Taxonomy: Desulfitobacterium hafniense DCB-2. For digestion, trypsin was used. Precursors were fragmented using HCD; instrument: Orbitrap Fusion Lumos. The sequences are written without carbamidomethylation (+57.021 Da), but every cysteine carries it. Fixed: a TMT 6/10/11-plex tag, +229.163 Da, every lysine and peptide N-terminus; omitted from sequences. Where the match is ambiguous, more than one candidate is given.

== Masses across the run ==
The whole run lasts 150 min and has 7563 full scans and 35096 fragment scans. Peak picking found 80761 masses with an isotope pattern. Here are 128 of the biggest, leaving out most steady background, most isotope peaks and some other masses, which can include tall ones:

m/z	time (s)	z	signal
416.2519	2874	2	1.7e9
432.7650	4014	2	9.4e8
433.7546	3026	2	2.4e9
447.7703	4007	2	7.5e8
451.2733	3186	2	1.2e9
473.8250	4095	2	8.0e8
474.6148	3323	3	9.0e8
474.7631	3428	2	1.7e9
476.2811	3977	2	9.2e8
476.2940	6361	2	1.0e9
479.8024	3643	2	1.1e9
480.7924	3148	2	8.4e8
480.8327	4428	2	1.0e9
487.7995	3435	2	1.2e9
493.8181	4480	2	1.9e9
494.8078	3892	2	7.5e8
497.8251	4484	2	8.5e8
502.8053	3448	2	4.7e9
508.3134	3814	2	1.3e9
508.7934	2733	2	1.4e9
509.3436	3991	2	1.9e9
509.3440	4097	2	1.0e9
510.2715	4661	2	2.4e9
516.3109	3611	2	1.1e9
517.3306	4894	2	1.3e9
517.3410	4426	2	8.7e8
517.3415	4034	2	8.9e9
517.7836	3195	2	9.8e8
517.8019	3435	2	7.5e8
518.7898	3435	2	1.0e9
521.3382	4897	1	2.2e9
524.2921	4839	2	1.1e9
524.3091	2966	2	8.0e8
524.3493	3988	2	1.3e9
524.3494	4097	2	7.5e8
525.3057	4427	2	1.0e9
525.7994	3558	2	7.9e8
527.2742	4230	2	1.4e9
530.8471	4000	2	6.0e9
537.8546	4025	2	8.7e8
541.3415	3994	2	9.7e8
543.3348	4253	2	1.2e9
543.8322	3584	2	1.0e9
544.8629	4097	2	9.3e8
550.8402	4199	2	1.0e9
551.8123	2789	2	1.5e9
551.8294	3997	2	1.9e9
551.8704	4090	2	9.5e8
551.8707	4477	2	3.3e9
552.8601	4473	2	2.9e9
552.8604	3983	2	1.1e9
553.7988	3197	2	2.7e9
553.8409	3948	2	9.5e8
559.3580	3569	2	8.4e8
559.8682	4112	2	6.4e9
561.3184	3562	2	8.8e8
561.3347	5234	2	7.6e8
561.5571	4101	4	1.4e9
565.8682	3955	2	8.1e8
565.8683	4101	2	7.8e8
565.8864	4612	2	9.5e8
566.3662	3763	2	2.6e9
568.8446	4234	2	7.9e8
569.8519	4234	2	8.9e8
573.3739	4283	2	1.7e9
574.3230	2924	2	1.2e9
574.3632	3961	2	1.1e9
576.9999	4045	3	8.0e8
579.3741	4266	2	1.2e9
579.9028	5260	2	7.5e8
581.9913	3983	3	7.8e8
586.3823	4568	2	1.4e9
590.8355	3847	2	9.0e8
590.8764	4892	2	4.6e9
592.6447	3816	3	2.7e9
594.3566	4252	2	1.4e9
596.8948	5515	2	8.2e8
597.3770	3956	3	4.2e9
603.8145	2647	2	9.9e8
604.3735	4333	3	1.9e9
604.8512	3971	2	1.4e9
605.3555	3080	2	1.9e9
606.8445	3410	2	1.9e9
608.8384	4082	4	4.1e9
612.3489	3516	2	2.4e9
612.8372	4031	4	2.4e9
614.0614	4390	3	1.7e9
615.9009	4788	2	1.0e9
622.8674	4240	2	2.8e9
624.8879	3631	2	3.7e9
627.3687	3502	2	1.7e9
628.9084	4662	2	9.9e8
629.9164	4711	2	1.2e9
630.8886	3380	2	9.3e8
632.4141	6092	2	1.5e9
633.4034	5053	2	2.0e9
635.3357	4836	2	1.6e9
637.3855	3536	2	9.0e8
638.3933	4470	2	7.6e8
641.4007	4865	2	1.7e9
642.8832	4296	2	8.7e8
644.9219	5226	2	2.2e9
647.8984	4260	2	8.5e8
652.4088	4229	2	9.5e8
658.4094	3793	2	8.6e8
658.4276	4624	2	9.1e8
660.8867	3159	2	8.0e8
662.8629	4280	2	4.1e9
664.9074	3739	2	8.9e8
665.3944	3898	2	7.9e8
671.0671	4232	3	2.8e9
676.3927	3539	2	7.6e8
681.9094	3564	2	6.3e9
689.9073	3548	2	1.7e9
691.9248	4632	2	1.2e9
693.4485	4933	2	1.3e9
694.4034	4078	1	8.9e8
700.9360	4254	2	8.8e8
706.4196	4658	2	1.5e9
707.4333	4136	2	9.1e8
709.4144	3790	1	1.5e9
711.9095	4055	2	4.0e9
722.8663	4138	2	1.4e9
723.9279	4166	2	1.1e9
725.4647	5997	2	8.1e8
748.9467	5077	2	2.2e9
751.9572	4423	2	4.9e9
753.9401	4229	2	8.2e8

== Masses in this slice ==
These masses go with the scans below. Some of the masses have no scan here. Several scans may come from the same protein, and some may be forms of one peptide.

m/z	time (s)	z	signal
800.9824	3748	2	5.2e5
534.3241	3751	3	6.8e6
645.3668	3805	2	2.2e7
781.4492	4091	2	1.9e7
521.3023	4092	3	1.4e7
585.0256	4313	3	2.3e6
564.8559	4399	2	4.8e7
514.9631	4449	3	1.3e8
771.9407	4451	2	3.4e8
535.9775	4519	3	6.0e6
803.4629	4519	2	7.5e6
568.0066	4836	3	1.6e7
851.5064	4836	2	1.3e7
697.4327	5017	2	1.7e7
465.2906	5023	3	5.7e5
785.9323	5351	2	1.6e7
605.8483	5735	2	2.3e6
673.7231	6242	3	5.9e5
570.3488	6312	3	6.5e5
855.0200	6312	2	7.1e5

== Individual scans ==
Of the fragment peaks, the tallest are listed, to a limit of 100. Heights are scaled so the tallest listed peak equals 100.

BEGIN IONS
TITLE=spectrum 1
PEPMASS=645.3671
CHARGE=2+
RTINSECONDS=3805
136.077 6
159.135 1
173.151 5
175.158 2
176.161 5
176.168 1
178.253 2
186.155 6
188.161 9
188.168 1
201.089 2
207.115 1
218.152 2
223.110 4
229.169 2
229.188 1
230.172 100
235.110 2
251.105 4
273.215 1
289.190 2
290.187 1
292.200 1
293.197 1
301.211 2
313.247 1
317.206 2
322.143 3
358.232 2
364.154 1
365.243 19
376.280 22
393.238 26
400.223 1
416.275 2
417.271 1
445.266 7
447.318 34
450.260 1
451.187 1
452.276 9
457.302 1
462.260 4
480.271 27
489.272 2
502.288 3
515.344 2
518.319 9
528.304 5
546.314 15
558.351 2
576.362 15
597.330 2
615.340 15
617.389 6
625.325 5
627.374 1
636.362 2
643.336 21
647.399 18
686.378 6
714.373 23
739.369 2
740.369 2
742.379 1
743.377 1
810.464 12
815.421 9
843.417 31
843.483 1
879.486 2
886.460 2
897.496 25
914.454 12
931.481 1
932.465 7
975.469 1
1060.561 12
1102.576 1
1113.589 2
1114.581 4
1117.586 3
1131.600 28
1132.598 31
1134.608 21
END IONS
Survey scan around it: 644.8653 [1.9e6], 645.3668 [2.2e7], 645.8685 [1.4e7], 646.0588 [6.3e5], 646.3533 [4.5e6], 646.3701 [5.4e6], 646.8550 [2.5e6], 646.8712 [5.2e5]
Best match: YSYAEAK
Estimated probability: 0.99
Protein: Propeptide PepSY amd peptidase M4 (Dhaf_1316, B8G254)
Ion assignments:
230.172,tag ion
447.318,y2
843.417,b5
480.271,b2
393.238,b1
897.496,y6
714.373,b4
376.280,y1
643.336,b3
365.243,a1
647.399,y4
615.340,a3
576.362,y3
810.464,y5
914.454,b6
815.421,a5
452.276,a2
136.077,Imm-Y
686.378,a4
625.325,b3-H2O
251.105,internal SY
223.110,internal SY-CO
462.260,b2-H2O
322.143,internal SYA
558.351,y3-H2O
879.486,y6-H2O
636.362,parent-H2O++
886.460,a6
201.089,internal AE
235.110,internal YA
207.115,internal YA-CO
451.187,internal SYAE
364.154,internal YAE

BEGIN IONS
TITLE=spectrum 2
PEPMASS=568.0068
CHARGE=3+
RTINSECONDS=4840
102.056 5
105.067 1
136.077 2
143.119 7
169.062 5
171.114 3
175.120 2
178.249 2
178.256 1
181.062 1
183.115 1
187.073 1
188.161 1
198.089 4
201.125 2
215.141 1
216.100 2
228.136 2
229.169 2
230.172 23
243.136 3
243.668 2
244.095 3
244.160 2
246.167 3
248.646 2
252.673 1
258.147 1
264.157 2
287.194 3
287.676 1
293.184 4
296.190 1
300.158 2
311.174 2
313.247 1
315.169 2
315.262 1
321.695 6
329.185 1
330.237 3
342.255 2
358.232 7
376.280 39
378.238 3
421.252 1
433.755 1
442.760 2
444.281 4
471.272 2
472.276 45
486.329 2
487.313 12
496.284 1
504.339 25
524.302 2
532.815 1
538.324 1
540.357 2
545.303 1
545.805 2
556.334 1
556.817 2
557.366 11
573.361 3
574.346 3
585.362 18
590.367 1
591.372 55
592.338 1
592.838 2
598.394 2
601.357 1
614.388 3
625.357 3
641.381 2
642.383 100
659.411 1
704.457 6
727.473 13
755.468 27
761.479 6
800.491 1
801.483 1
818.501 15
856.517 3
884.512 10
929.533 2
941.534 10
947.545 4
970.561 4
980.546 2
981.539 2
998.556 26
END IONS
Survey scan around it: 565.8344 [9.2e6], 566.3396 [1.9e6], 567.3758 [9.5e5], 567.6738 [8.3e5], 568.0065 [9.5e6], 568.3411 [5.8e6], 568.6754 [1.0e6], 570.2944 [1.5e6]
Best match: GANLGLEGGLSQK
Estimated probability: 0.99
Protein: Propeptide PepSY amd peptidase M4 (Dhaf_1316, B8G254)
Ion assignments:
642.383,b5
591.372,y3
472.276,b3
376.280,y1
755.468,b6
998.556,b9
504.339,y2
230.172,tag ion
585.362,b4
818.501,y6
727.473,a6
487.313,y2-NH3
557.366,a4
884.512,b7
941.534,b8
358.232,b2
143.119,internal LG-CO
704.457,y4
761.479,y5
169.062,internal EG-H2O
102.056,Imm-E
444.281,a3
947.545,y7
198.089,internal SQ-H2O
970.561,a9
856.517,a7
574.346,y3-NH3
625.357,b5-NH3
243.136,internal LE
171.114,internal LG
614.388,a5
330.237,a2
573.361,y3-H2O
244.095,internal EGG
287.194,b1
216.100,internal SQ
929.533,y7-H2O
244.160,y2-NH3++
981.539,b9-NH3
300.158,internal GLE
980.546,b9-H2O
201.125,internal LS
486.329,y2-H2O
311.174,internal LSQ-H2O
228.136,internal NL
315.169,internal GGLS
296.190,y3++
258.147,internal GLS
800.491,y6-H2O
287.676,y3-NH3++
187.073,internal EG
252.673,y2++
183.115,internal LS-H2O
215.141,internal LE-CO
329.185,internal LSQ

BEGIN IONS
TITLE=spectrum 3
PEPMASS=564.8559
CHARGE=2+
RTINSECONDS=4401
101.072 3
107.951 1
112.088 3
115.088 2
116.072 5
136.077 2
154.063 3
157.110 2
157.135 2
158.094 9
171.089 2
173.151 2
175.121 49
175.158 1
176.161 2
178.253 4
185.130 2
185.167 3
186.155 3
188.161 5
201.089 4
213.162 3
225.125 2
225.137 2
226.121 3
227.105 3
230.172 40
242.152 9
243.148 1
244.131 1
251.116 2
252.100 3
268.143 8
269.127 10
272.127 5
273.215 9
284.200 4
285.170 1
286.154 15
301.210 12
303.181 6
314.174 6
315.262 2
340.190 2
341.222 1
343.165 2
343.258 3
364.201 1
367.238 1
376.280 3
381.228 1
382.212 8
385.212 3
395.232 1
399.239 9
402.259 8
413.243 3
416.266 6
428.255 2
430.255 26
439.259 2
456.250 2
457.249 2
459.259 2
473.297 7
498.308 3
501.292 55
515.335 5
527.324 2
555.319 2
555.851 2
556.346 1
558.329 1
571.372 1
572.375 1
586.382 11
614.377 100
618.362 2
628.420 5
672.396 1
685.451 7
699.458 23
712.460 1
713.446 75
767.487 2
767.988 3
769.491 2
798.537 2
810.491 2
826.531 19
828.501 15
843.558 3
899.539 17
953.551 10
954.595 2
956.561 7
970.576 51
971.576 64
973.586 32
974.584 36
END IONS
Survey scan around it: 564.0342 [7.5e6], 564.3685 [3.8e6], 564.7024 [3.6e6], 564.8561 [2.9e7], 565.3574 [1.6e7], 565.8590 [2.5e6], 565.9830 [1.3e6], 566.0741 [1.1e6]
Best match: AEALVLQR
Estimated probability: 0.99
Protein: Pantothenate synthetase (panC, B8FZE0)
Ion assignments:
614.377,b4
713.446,b5
501.292,b3
175.121,y1
230.172,tag ion
430.255,b2
699.458,y6
826.531,b6
286.154,y2-NH3
828.501,y7
301.210,b1
586.382,a4
399.239,y3-NH3
273.215,a1
242.152,internal LQ
158.094,y1-NH3
402.259,a2
473.297,a3
685.451,a5
303.181,y2
416.266,y3
314.174,internal EAL
628.420,y5
515.335,y4
201.089,internal EA
284.200,internal ALV
101.072,Imm-Q
413.243,internal EALV
112.088,Imm-R-NH3
213.162,internal LV
498.308,y4-NH3
185.167,internal LV-CO
185.130,internal AL
798.537,a6
157.110,y1-H2O
810.491,y7-H2O
954.595,b7
555.851,parent-H2O++
157.135,internal AL-CO
556.346,parent-NH3++
341.222,internal VLQ
285.170,y2-H2O

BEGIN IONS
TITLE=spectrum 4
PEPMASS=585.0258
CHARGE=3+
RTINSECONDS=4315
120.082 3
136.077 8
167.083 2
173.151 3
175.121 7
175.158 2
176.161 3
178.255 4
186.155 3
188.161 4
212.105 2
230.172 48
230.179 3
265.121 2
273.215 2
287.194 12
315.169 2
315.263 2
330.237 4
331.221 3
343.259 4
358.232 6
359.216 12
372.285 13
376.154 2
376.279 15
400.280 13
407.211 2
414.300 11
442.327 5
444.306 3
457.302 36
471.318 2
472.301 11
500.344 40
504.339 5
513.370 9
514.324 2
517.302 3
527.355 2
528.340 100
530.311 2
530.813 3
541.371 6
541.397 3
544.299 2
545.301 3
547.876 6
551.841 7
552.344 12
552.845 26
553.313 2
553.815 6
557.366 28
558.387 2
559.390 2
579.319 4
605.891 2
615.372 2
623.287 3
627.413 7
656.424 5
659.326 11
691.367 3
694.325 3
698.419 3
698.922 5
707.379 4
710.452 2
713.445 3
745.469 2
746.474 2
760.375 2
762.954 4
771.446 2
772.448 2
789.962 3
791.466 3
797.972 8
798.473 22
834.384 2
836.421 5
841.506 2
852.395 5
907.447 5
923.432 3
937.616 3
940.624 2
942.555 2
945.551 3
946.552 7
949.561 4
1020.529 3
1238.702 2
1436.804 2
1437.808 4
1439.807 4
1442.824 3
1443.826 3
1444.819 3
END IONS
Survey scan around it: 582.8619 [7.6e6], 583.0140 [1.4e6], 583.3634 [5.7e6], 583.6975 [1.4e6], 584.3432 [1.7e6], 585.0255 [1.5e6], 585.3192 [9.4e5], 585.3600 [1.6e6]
Best match: QGEDTFLKK
Estimated probability: 0.90
Protein: Propeptide PepSY amd peptidase M4 (Dhaf_1316, B8G254)
Ion assignments:
230.172,tag ion
376.279,y1
659.326,b4
547.876,y5++
358.232,b1
698.922,y8++ isotope
907.447,b6
330.237,a1
698.419,y8++
120.082,Imm-F
1020.529,b7
544.299,b3
760.375,b5

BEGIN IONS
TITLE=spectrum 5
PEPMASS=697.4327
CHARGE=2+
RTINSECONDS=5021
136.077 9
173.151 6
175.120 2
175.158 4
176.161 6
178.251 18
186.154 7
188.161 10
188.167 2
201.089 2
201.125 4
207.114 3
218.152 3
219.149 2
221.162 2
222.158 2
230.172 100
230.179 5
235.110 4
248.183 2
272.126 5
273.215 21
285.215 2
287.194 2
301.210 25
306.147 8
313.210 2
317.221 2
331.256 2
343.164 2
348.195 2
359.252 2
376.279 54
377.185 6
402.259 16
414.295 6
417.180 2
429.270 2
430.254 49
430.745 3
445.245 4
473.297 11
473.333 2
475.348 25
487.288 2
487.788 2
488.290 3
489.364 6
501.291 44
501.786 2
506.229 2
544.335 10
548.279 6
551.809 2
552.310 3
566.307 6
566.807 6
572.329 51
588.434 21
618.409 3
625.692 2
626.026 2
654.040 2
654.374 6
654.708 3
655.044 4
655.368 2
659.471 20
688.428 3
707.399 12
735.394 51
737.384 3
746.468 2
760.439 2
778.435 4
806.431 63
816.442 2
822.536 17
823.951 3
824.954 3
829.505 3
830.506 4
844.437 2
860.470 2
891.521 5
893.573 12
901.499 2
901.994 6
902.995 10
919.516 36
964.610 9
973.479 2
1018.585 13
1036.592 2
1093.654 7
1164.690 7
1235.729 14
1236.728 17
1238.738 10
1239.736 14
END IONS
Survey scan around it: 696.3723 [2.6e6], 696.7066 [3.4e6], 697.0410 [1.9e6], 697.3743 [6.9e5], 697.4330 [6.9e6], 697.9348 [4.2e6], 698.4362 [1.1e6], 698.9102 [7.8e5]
Best match: AEAAYALVK
Estimated probability: 0.99
Protein: Propeptide PepSY amd peptidase M4 (Dhaf_1316, B8G254)
Ion assignments:
230.172,tag ion
806.431,b6
376.279,y1
572.329,b4
735.394,b5
430.254,b2
501.291,b3
919.516,b7
475.348,y2
301.210,b1
273.215,a1
588.434,y3
659.471,y4
822.536,y5
402.259,a2
1018.585,b8
893.573,y6
707.399,a5
473.297,a3
544.335,a4
964.610,y7
136.077,Imm-Y
306.147,internal AAY
1093.654,y8
377.185,internal AAYA
272.126,internal EAA
891.521,a7
778.435,a6
235.110,internal AY
688.428,parent-H2O++
207.114,internal AY-CO
201.089,internal EA
359.252,y1-NH3
348.195,internal YAL
901.499,b7-H2O

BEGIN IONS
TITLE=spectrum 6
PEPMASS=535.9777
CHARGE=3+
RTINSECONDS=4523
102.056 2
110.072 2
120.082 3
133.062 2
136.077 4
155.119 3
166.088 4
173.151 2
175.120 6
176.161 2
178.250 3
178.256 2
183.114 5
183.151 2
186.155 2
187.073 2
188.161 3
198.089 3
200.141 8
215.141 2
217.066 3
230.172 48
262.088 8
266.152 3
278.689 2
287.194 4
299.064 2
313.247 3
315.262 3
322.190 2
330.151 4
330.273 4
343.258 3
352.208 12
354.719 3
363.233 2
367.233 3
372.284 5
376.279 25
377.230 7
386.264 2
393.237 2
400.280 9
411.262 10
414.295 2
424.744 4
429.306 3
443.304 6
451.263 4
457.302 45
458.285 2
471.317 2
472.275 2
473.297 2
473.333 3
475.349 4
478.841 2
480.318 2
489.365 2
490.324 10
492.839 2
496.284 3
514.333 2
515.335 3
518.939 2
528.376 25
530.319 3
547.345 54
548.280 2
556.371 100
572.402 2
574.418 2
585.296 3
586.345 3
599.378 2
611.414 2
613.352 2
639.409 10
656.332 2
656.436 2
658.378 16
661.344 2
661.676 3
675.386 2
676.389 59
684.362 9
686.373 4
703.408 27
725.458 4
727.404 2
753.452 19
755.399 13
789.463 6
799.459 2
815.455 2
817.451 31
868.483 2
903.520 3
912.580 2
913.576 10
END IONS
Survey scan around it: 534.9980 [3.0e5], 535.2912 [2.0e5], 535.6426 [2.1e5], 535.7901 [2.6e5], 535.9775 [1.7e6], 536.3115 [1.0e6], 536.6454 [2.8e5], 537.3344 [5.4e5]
Best match: GLGVM(+15.99)NIEGNK
Estimated probability: 0.99
Protein: Propeptide PepSY amd peptidase M4 (Dhaf_1316, B8G254)
Ion assignments:
556.371,b4
676.389,y4
547.345,y3
230.172,tag ion
457.302,b3
817.451,b6
703.408,b5
376.279,y1
528.376,a4
753.452,b6-CH4SO
658.378,y4-H2O
490.324,y2
639.409,b5-CH4SO
400.280,b2
262.088,internal M(+15.99)N
372.284,a2
287.194,b1
903.520,y6
429.306,a3
530.319,y3-NH3
473.297,y2-NH3
187.073,internal EG
102.056,Imm-E

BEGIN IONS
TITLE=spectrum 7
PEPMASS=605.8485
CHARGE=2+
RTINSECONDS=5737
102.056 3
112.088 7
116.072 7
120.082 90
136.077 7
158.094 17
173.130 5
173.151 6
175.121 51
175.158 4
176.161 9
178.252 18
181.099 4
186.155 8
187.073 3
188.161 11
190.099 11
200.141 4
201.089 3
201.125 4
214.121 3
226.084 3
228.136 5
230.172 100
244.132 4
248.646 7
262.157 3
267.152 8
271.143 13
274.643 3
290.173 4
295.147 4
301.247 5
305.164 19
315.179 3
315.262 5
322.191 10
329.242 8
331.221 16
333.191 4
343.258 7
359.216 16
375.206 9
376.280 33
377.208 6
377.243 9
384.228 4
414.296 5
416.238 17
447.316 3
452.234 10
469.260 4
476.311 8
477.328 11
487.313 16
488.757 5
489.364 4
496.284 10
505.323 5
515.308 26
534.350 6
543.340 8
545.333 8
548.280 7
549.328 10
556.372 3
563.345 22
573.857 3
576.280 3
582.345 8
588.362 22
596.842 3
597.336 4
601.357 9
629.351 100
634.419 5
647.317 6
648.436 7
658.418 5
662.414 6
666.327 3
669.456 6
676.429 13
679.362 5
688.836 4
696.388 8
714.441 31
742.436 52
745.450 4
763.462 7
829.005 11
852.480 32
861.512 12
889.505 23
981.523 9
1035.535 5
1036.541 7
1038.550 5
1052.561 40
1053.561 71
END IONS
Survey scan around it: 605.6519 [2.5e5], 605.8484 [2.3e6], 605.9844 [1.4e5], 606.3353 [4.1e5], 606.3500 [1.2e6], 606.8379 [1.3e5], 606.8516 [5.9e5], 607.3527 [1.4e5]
Best match: EGVNLFFR
Estimated probability: 0.99
Protein: Cobalt ABC transporter, inner membrane subunit CbiQ (Dhaf_2603, B8FVC1)
Ion assignments:
230.172,tag ion
629.351,b4
120.082,Imm-F
742.436,b5
175.121,y1
852.480,y7
714.441,a5
515.308,b3
889.505,b6
305.164,y2-NH3
416.238,b2
158.094,y1-NH3
487.313,a3
331.221,a1
359.216,b1
271.143,internal GVN
861.512,a6
452.234,y3-NH3
322.191,y2
601.357,a4
375.206,internal NLF
696.388,y5
582.345,y4
267.152,internal FF-CO
112.088,Imm-R-NH3
679.362,y5-NH3
228.136,internal NL
384.228,internal GVNL
597.336,parent-NH3++
469.260,y3
200.141,internal NL-CO
295.147,internal FF
102.056,Imm-E
214.121,internal VN
596.842,parent-H2O++

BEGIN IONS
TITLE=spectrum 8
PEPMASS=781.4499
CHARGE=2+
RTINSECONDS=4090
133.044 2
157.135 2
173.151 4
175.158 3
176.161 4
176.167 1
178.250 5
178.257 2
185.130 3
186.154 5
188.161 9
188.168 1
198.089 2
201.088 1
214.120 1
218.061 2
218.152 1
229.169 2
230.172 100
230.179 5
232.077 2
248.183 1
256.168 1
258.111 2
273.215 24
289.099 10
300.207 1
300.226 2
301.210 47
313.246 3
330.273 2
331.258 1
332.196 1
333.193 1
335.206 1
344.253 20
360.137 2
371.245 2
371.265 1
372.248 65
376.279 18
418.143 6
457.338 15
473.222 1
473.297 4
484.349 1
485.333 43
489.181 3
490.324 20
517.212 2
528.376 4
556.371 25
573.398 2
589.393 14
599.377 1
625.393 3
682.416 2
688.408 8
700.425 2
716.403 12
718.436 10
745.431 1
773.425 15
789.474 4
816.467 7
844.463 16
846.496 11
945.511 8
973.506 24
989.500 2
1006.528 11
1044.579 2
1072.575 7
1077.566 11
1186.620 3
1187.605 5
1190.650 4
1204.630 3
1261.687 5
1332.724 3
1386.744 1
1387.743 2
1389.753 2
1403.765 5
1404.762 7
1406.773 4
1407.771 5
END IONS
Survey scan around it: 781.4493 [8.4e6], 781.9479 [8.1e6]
Best match: AALACGAEVNK
Estimated probability: 0.99
Protein: Aminotransferase (Dhaf_1309, B8G247)
Ion assignments:
230.172,tag ion
372.248,b2
301.210,b1
485.333,b3
556.371,b4
273.215,a1
973.506,b8
344.253,a2
490.324,y2
376.279,y1
844.463,b7
773.425,b6
457.338,a3
589.393,y3
716.403,b5
1006.528,y7
846.496,y6
1077.566,y8
718.436,y4
289.099,internal ACG
945.511,a8
688.408,a5
1072.575,b9
816.467,a7
418.143,internal CGAE
1261.687,y10
1190.650,y9
789.474,y5
528.376,a4
473.297,y2-NH3
1186.620,b10
185.130,internal AL
700.425,y4-H2O
360.137,internal ACGA
218.061,internal CG
258.111,internal GAE
133.044,Imm-C(cam)
232.077,internal AC
989.500,y7-NH3
157.135,internal AL-CO
1044.579,a9
201.088,internal AE
256.168,internal ALA
214.120,internal VN
745.431,a6

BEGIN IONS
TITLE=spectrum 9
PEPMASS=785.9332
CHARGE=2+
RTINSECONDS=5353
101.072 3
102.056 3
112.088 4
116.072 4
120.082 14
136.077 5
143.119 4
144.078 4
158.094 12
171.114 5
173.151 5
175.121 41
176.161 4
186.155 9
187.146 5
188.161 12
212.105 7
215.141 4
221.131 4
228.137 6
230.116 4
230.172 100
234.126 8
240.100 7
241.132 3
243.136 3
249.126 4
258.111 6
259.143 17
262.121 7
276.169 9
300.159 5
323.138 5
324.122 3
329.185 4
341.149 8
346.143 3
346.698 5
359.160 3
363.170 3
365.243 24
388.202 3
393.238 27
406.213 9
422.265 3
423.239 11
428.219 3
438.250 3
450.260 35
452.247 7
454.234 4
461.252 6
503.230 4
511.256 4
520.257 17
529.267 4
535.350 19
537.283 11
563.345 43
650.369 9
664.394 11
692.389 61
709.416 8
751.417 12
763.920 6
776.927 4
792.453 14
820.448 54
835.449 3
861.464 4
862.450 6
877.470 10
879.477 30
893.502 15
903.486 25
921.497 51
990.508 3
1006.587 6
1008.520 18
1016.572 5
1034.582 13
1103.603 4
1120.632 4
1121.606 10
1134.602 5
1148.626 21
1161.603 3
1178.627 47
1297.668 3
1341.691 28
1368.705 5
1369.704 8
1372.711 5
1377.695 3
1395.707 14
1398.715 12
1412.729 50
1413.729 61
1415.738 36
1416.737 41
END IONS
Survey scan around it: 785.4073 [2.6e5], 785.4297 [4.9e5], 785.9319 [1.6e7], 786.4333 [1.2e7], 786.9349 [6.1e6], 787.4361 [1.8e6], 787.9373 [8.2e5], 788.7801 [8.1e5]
Best match: YGLEQTINFTR
Estimated probability: 0.99
Protein: Zinc metalloprotease (Dhaf_3701, B8FR30)
Ion assignments:
230.172,tag ion
692.389,b4
820.448,b5
921.497,b6
1178.627,y10
563.345,b3
175.121,y1
450.260,b2
879.477,y7
393.238,b1
903.486,b6-H2O
365.243,a1
1148.626,b8
535.350,a3
1008.520,y8
520.257,y4-NH3
259.143,y2-NH3
893.502,a6
120.082,Imm-F
792.453,a5
1034.582,b7
158.094,y1-NH3
751.417,y6
664.394,a4
537.283,y4
423.239,y3
1121.606,y9
276.169,y2
650.369,y5
406.213,y3-NH3
234.126,internal NF-CO
341.149,internal EQT-H2O
262.121,internal NF
240.100,internal EQ-H2O
212.105,internal QT-H2O
862.450,y7-NH3
258.111,internal EQ
1006.587,a7
228.137,internal IN
187.146,internal TI-CO
1016.572,b7-H2O
171.114,internal GL
136.077,Imm-Y
300.159,internal GLE
143.119,internal GL-CO
1120.632,a8
221.131,internal FT-CO
230.116,internal QT
215.141,internal TI
776.927,parent-H2O++
861.464,y7-H2O
329.185,internal TIN
112.088,Imm-R-NH3
1103.603,y9-H2O
249.126,internal FT
363.170,internal NFT
422.265,a2
101.072,Imm-Q
1161.603,y10-NH3
428.219,internal GLEQ
359.160,internal EQT
243.136,internal LE
102.056,Imm-E
990.508,y8-H2O

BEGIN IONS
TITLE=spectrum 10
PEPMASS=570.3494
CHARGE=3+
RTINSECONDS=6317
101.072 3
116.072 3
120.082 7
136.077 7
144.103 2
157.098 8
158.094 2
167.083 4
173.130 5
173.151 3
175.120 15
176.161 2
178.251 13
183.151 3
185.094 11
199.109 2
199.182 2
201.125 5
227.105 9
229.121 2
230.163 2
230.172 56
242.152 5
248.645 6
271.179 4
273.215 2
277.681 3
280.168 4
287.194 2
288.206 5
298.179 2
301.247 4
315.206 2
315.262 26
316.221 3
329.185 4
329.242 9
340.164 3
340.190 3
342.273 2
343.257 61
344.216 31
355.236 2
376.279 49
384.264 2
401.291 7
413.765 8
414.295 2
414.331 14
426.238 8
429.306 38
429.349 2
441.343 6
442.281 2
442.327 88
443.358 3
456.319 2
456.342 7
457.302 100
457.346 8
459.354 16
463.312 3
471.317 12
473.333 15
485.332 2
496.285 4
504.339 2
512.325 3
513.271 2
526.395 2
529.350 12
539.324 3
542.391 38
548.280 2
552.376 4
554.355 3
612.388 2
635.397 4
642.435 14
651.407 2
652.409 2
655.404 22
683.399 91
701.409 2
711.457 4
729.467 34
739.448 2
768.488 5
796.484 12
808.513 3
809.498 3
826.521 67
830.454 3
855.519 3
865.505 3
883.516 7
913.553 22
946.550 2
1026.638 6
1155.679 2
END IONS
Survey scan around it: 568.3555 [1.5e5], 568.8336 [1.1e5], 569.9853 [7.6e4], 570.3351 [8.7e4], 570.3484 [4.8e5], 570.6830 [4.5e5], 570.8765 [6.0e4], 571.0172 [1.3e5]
Best match: GGLPELSPSLQIIR
Estimated probability: 0.99
Protein: Non-specific serine/threonine protein kinase (Dhaf_2499, B8FUB3)
Ion assignments:
457.302,b3
683.399,b5
826.521,y7
230.172,tag ion
429.306,a3
729.467,y6
344.216,b2
913.553,y8
655.404,a5
175.120,y1
642.435,y5
796.484,b6
529.350,y4
185.094,internal SP
227.105,internal PE
426.238,internal PSLQ
157.098,internal SP-CO
413.765,y7++
401.291,y3
883.516,b7
1026.638,y9
768.488,a6
242.152,internal LQ
288.206,y2
173.130,internal LS-CO
201.125,internal LS
271.179,y2-NH3
167.083,internal SP-H2O
711.457,y6-H2O
329.185,internal SLQ
280.168,internal LSP-H2O
554.355,b4
865.505,b7-H2O
855.519,a7
539.324,internal PSLQI
316.221,a2
809.498,y7-NH3
512.325,y4-NH3
101.072,Imm-Q
808.513,y7-H2O
340.190,internal LPE
199.109,internal PE-CO
384.264,y3-NH3
287.194,b1
158.094,y1-NH3
355.236,internal LQI
652.409,internal PSLQII
1155.679,y10
298.179,internal LSP

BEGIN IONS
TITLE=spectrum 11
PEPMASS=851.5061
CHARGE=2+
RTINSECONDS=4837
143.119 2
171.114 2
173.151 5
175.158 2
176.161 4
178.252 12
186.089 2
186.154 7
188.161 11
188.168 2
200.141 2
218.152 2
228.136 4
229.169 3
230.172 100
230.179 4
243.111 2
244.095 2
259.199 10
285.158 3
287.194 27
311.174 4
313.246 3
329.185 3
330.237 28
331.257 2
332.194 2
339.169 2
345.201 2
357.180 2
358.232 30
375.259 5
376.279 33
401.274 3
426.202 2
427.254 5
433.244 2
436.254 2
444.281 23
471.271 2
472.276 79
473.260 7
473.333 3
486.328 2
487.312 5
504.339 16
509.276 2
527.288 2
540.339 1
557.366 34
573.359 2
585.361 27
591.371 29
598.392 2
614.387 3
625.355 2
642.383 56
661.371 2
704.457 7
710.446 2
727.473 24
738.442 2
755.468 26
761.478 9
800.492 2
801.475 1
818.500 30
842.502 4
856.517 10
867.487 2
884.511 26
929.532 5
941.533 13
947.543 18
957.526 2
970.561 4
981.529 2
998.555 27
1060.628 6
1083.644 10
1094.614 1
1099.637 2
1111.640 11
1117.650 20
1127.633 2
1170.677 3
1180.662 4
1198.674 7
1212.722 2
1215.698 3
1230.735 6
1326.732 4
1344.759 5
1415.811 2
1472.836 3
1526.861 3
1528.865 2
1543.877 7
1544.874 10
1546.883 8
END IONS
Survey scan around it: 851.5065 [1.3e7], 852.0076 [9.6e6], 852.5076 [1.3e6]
Same neutral mass as scan 2, in a different charge state and at about the same time. Shared peaks include that scan's b9, y1, y2, y3, y4, y5, y6 and y7.
Best match: GANLGLEGGLSQK
Estimated probability: 0.99
Protein: Propeptide PepSY amd peptidase M4 (Dhaf_1316, B8G254)
Ion assignments:
230.172,tag ion
472.276,b3
642.383,b5
557.366,a4
376.279,y1
818.500,y6
358.232,b2
591.371,y3
330.237,a2
585.361,b4
998.555,b9
287.194,b1
884.511,b7
755.468,b6
727.473,a6
444.281,a3
1117.650,y9
947.543,y7
504.339,y2
941.533,b8
1111.640,b10
1083.644,a10
856.517,a7
259.199,a1
761.478,y5
704.457,y4
1198.674,b11
1230.735,y10
1060.628,y8
929.532,y7-H2O
487.312,y2-NH3
228.136,internal NL
1326.732,b12
311.174,internal LSQ-H2O
1180.662,b11-H2O
970.561,a9
842.502,parent-H2O++
614.387,a5
329.185,internal LSQ
285.158,internal NLG
1170.677,a11
981.529,b9-NH3
171.114,internal LG
573.359,y3-H2O
625.355,b5-NH3
486.328,y2-H2O
186.089,internal AN
1415.811,y12
143.119,internal LG-CO
357.180,internal GLEG
244.095,internal EGG
738.442,b6-NH3
200.141,internal NL-CO
1099.637,y9-H2O
867.487,b7-NH3
1212.722,y10-H2O
800.492,y6-H2O
801.475,y6-NH3
1094.614,b10-NH3

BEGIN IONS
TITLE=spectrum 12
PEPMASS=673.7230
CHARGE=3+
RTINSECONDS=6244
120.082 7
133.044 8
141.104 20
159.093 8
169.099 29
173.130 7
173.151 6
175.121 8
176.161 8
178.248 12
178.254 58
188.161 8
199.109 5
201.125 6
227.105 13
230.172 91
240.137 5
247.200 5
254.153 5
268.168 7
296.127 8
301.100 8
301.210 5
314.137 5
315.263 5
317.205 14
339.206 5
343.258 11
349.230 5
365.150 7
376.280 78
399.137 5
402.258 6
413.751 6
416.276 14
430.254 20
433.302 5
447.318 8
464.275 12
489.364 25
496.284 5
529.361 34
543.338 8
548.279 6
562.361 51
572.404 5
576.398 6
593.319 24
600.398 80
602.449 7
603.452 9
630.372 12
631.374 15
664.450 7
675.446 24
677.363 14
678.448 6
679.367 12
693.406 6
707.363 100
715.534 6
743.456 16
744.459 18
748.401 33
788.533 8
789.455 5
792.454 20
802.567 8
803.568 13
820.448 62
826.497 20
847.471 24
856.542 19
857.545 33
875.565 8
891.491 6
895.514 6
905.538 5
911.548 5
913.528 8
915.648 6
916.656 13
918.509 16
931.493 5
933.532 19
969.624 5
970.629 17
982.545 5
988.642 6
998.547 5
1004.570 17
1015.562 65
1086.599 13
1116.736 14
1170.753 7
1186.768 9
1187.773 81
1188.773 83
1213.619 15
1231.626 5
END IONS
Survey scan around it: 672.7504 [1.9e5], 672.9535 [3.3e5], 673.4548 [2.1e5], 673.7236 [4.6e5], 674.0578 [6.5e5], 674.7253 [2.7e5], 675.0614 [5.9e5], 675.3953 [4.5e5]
Best match: SVIAPESCASILWK
Estimated probability: 0.99
Protein: Acetyl-coenzyme A carboxylase carboxyl transferase subunit alpha (accA, B8FTK8)
Ion assignments:
230.172,tag ion
600.398,b4
376.280,y1
562.361,y2
529.361,b3
675.446,y3
826.497,b6
1213.619,b10-H2O
416.276,b2
317.205,b1
875.565,y5
913.528,b7
788.533,y4
296.127,internal PES-H2O
159.093,Imm-W
133.044,Imm-C(cam)
895.514,b7-H2O
314.137,internal PES
1231.626,b10
572.404,a4

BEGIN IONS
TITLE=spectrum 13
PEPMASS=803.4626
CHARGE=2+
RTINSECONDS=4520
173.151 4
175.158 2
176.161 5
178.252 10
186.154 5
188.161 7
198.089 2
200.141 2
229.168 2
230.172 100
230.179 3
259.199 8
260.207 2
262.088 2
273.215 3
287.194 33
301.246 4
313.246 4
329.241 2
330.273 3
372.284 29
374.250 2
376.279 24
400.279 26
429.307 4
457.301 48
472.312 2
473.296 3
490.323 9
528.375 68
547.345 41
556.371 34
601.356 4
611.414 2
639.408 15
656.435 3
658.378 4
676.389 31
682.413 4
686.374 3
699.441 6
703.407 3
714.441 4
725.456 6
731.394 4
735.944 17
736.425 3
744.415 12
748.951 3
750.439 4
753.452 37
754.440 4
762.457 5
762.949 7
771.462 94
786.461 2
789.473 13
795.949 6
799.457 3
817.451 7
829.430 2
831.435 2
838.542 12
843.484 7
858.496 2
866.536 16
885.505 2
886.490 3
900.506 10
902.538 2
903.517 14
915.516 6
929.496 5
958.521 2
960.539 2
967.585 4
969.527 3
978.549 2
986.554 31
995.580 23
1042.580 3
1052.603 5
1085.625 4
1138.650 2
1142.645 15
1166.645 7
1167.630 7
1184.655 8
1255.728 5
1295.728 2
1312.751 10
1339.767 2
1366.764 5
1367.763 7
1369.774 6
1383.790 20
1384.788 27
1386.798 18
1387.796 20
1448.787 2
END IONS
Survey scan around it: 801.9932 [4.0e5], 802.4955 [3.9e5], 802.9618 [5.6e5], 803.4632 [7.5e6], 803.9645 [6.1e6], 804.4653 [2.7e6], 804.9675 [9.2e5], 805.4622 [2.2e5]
Same neutral mass as scan 6, in a different charge state and at about the same time. The peaks in common include scan 6's b4, b5, b6, y1, y2, y3, y4 and y6.
Best match: GLGVM(+15.99)NIEGNK
Estimated probability: 0.99
Protein: Propeptide PepSY amd peptidase M4 (Dhaf_1316, B8G254)
Ion assignments:
230.172,tag ion
771.462,y5-H2O
528.375,a4
457.301,b3
547.345,y3
753.452,b6-CH4SO
556.371,b4
287.194,b1
676.389,y4
986.554,y7-CH4SO
372.284,a2
400.279,b2
376.279,y1
995.580,b8-CH4SO
866.536,b7-CH4SO
639.408,b5-CH4SO
1142.645,y9-CH4SO
903.517,y6
789.473,y5
490.323,y2
259.199,a1
1166.645,b10-CH4SO
817.451,b6
1255.728,y10-CH4SO
1052.603,b9-CH4SO
658.378,y4-H2O
1085.625,y8-CH4SO
429.307,a3
473.296,y2-NH3
703.407,b5
886.490,y6-NH3
472.312,y2-H2O
885.505,y6-H2O

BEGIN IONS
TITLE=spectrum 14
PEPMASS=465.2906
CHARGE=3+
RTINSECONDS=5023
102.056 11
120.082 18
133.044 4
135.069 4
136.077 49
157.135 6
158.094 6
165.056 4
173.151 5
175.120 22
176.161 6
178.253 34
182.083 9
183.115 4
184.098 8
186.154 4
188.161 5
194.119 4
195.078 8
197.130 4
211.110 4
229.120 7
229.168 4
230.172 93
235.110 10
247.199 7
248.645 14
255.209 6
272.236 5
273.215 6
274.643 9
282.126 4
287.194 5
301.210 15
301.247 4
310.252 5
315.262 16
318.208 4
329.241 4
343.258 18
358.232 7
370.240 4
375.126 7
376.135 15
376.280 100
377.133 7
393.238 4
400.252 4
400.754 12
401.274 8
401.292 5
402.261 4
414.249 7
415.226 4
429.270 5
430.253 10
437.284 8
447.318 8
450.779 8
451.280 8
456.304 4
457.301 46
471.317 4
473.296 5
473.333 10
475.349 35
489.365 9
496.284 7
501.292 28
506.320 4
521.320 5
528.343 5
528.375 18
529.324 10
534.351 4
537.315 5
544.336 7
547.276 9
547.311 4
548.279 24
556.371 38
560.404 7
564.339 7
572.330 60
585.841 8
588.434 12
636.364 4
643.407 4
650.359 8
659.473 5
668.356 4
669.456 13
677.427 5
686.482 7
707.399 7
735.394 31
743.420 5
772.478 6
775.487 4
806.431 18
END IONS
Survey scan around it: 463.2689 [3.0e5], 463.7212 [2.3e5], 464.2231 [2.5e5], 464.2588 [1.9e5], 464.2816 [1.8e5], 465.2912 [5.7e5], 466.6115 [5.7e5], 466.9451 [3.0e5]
Same neutral mass as scan 5, at another charge and at about the same time. Recurring here: that scan's b3, b4, b5, b6, y1, y2, y3 and y4.
Best match: AEAAYALVK
Estimated probability: 0.99
Protein: Propeptide PepSY amd peptidase M4 (Dhaf_1316, B8G254)
Ion assignments:
376.280,y1
230.172,tag ion
572.330,b4
136.077,Imm-Y
475.349,y2
735.394,b5
501.292,b3
806.431,b6
301.210,b1
588.434,y3
102.056,Imm-E
430.253,b2
707.399,a5
544.336,a4
273.215,a1
473.296,a3
659.473,y4
402.261,a2

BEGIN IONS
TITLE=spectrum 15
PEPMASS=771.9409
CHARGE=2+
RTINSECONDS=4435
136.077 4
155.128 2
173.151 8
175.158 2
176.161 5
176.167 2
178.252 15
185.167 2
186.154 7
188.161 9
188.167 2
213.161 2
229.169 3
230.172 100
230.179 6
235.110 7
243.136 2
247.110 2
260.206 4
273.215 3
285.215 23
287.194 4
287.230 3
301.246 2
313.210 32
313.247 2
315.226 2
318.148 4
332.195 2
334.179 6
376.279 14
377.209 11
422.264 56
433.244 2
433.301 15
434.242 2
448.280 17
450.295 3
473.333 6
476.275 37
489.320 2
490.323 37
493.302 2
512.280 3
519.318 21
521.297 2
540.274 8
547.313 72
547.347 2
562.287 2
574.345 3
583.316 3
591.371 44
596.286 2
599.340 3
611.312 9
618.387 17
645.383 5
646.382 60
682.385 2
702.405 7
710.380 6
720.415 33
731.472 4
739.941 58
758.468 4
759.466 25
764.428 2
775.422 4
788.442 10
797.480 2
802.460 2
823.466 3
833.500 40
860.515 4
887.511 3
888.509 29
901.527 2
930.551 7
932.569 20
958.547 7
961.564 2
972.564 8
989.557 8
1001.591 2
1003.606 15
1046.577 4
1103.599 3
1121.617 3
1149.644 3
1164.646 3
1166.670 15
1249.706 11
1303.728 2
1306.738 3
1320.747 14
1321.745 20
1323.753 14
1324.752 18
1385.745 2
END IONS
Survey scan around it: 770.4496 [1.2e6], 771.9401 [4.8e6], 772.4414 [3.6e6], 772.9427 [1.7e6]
Best match: M(+15.99)YAVIETGGK
Estimated probability: 0.99
Protein: Large ribosomal subunit protein bL21 (rplU, B8FUS3)
Ion assignments:
230.172,tag ion
547.313,b3-CH4SO
646.382,b4-CH4SO
739.941,parent-CH4SO++
591.371,y4
833.500,y6
490.323,y3
476.275,b2-CH4SO
720.415,y5
888.509,b6-CH4SO
759.466,b5-CH4SO
932.569,y7
1003.606,y8
433.301,y2
1166.670,y9
376.279,y1
377.209,b1
611.312,b3
540.274,b2
989.557,b7-CH4SO
702.405,y5-H2O
710.380,b4
334.179,internal YAV
136.077,Imm-Y
1046.577,b8-CH4SO
574.345,y4-NH3
1103.599,b9-CH4SO
1149.644,y9-NH3
583.316,a3
823.466,b5
512.280,a2
493.302,y8-H2O++
682.385,a4

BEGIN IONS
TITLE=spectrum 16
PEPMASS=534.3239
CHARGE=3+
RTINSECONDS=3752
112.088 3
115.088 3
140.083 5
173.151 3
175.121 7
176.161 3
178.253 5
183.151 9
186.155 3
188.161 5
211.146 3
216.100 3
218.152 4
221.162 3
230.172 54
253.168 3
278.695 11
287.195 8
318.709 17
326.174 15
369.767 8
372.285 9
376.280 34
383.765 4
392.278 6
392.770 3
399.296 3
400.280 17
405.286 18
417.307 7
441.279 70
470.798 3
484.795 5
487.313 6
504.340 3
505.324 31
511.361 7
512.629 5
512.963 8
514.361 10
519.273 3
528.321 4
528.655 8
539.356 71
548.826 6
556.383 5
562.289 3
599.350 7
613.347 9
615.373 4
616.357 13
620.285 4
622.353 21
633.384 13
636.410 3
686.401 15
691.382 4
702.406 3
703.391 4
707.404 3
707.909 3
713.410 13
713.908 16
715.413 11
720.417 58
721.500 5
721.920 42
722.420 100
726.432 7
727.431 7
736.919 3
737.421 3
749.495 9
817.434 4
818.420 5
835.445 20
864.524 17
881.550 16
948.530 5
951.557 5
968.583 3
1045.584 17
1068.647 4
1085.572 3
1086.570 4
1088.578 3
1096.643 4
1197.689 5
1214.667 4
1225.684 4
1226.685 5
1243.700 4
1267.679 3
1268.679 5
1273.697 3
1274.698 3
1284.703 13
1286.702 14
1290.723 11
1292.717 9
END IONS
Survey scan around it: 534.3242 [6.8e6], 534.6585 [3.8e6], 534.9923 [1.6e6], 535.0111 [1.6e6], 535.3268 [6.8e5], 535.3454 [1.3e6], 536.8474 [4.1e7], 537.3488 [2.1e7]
Best match: GIRPLDSQEK
Estimated probability: 0.99
Protein: Propeptide PepSY amd peptidase M4 (Dhaf_1316, B8G254)
Ion assignments:
539.356,b3-NH3
441.279,b6++
720.417,y4
230.172,tag ion
376.280,y1
505.324,y2
835.445,y5
318.709,b4-NH3++
400.280,b2
1045.584,y7
864.524,b6-NH3
881.550,b6
326.174,internal PLD
616.357,y3-NH3
633.384,y3
278.695,b3++
372.285,a2
749.495,b5-NH3
183.151,internal PL-CO
613.347,b9++
287.195,b1
528.655,parent-NH3+++
548.826,b8++
487.313,y2-H2O
951.557,b7-NH3
1226.685,b9 isotope
818.420,y5-NH3
1197.689,a9
948.530,y6
484.795,b7++
556.383,b3
703.391,y4-NH3
528.321,parent-H2O+++
817.434,y5-H2O
1225.684,b9
1068.647,a8
615.373,y3-H2O
1096.643,b8
383.765,b5++
211.146,internal PL
112.088,Imm-R-NH3
968.583,b7
702.406,y4-H2O
216.100,internal SQ
636.410,b4-NH3
253.168,y2++

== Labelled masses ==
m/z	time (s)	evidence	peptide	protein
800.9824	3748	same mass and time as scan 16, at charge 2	GIRPLDSQEK	Propeptide PepSY amd peptidase M4 (B8G254)
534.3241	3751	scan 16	GIRPLDSQEK	Propeptide PepSY amd peptidase M4 (B8G254)
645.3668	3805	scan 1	YSYAEAK	Propeptide PepSY amd peptidase M4 (B8G254)
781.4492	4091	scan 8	AALACGAEVNK	Aminotransferase (B8G247)
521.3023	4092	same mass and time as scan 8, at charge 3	AALACGAEVNK	Aminotransferase (B8G247)
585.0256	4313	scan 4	QGEDTFLKK	Propeptide PepSY amd peptidase M4 (B8G254)
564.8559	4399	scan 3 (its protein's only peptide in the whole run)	AEALVLQR	panC (rests on one peptide)
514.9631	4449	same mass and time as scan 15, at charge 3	M(+15.99)YAVIETGGK	rplU
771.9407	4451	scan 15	M(+15.99)YAVIETGGK	rplU
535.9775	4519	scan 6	GLGVM(+15.99)NIEGNK	Propeptide PepSY amd peptidase M4 (B8G254)
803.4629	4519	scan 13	GLGVM(+15.99)NIEGNK	Propeptide PepSY amd peptidase M4 (B8G254)
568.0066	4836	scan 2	GANLGLEGGLSQK	Propeptide PepSY amd peptidase M4 (B8G254)
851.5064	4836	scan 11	GANLGLEGGLSQK	Propeptide PepSY amd peptidase M4 (B8G254)
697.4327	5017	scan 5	AEAAYALVK	Propeptide PepSY amd peptidase M4 (B8G254)
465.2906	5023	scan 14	AEAAYALVK	Propeptide PepSY amd peptidase M4 (B8G254)
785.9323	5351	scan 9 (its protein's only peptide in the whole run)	YGLEQTINFTR	Zinc metalloprotease (B8FR30) (rests on one peptide)
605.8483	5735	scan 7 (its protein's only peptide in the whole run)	EGVNLFFR	Cobalt ABC transporter, inner membrane subunit CbiQ (B8FVC1) (rests on one peptide)
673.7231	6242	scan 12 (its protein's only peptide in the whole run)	SVIAPESCASILWK	accA (rests on one peptide)
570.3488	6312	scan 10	GGLPELSPSLQIIR	Non-specific serine/threonine protein kinase (B8FUB3)
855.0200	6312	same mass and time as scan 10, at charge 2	GGLPELSPSLQIIR	Non-specific serine/threonine protein kinase (B8FUB3)

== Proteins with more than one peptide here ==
- Scans 1, 2, 4, 5, 6, 11, 13, 14 and 16: 6 peptides of Propeptide PepSY amd peptidase M4 (Dhaf_1316, B8G254). These scans cover residues 132-138, 248-257, 355-367, 510-518, 708-718 and 728-736 of its 742 residues.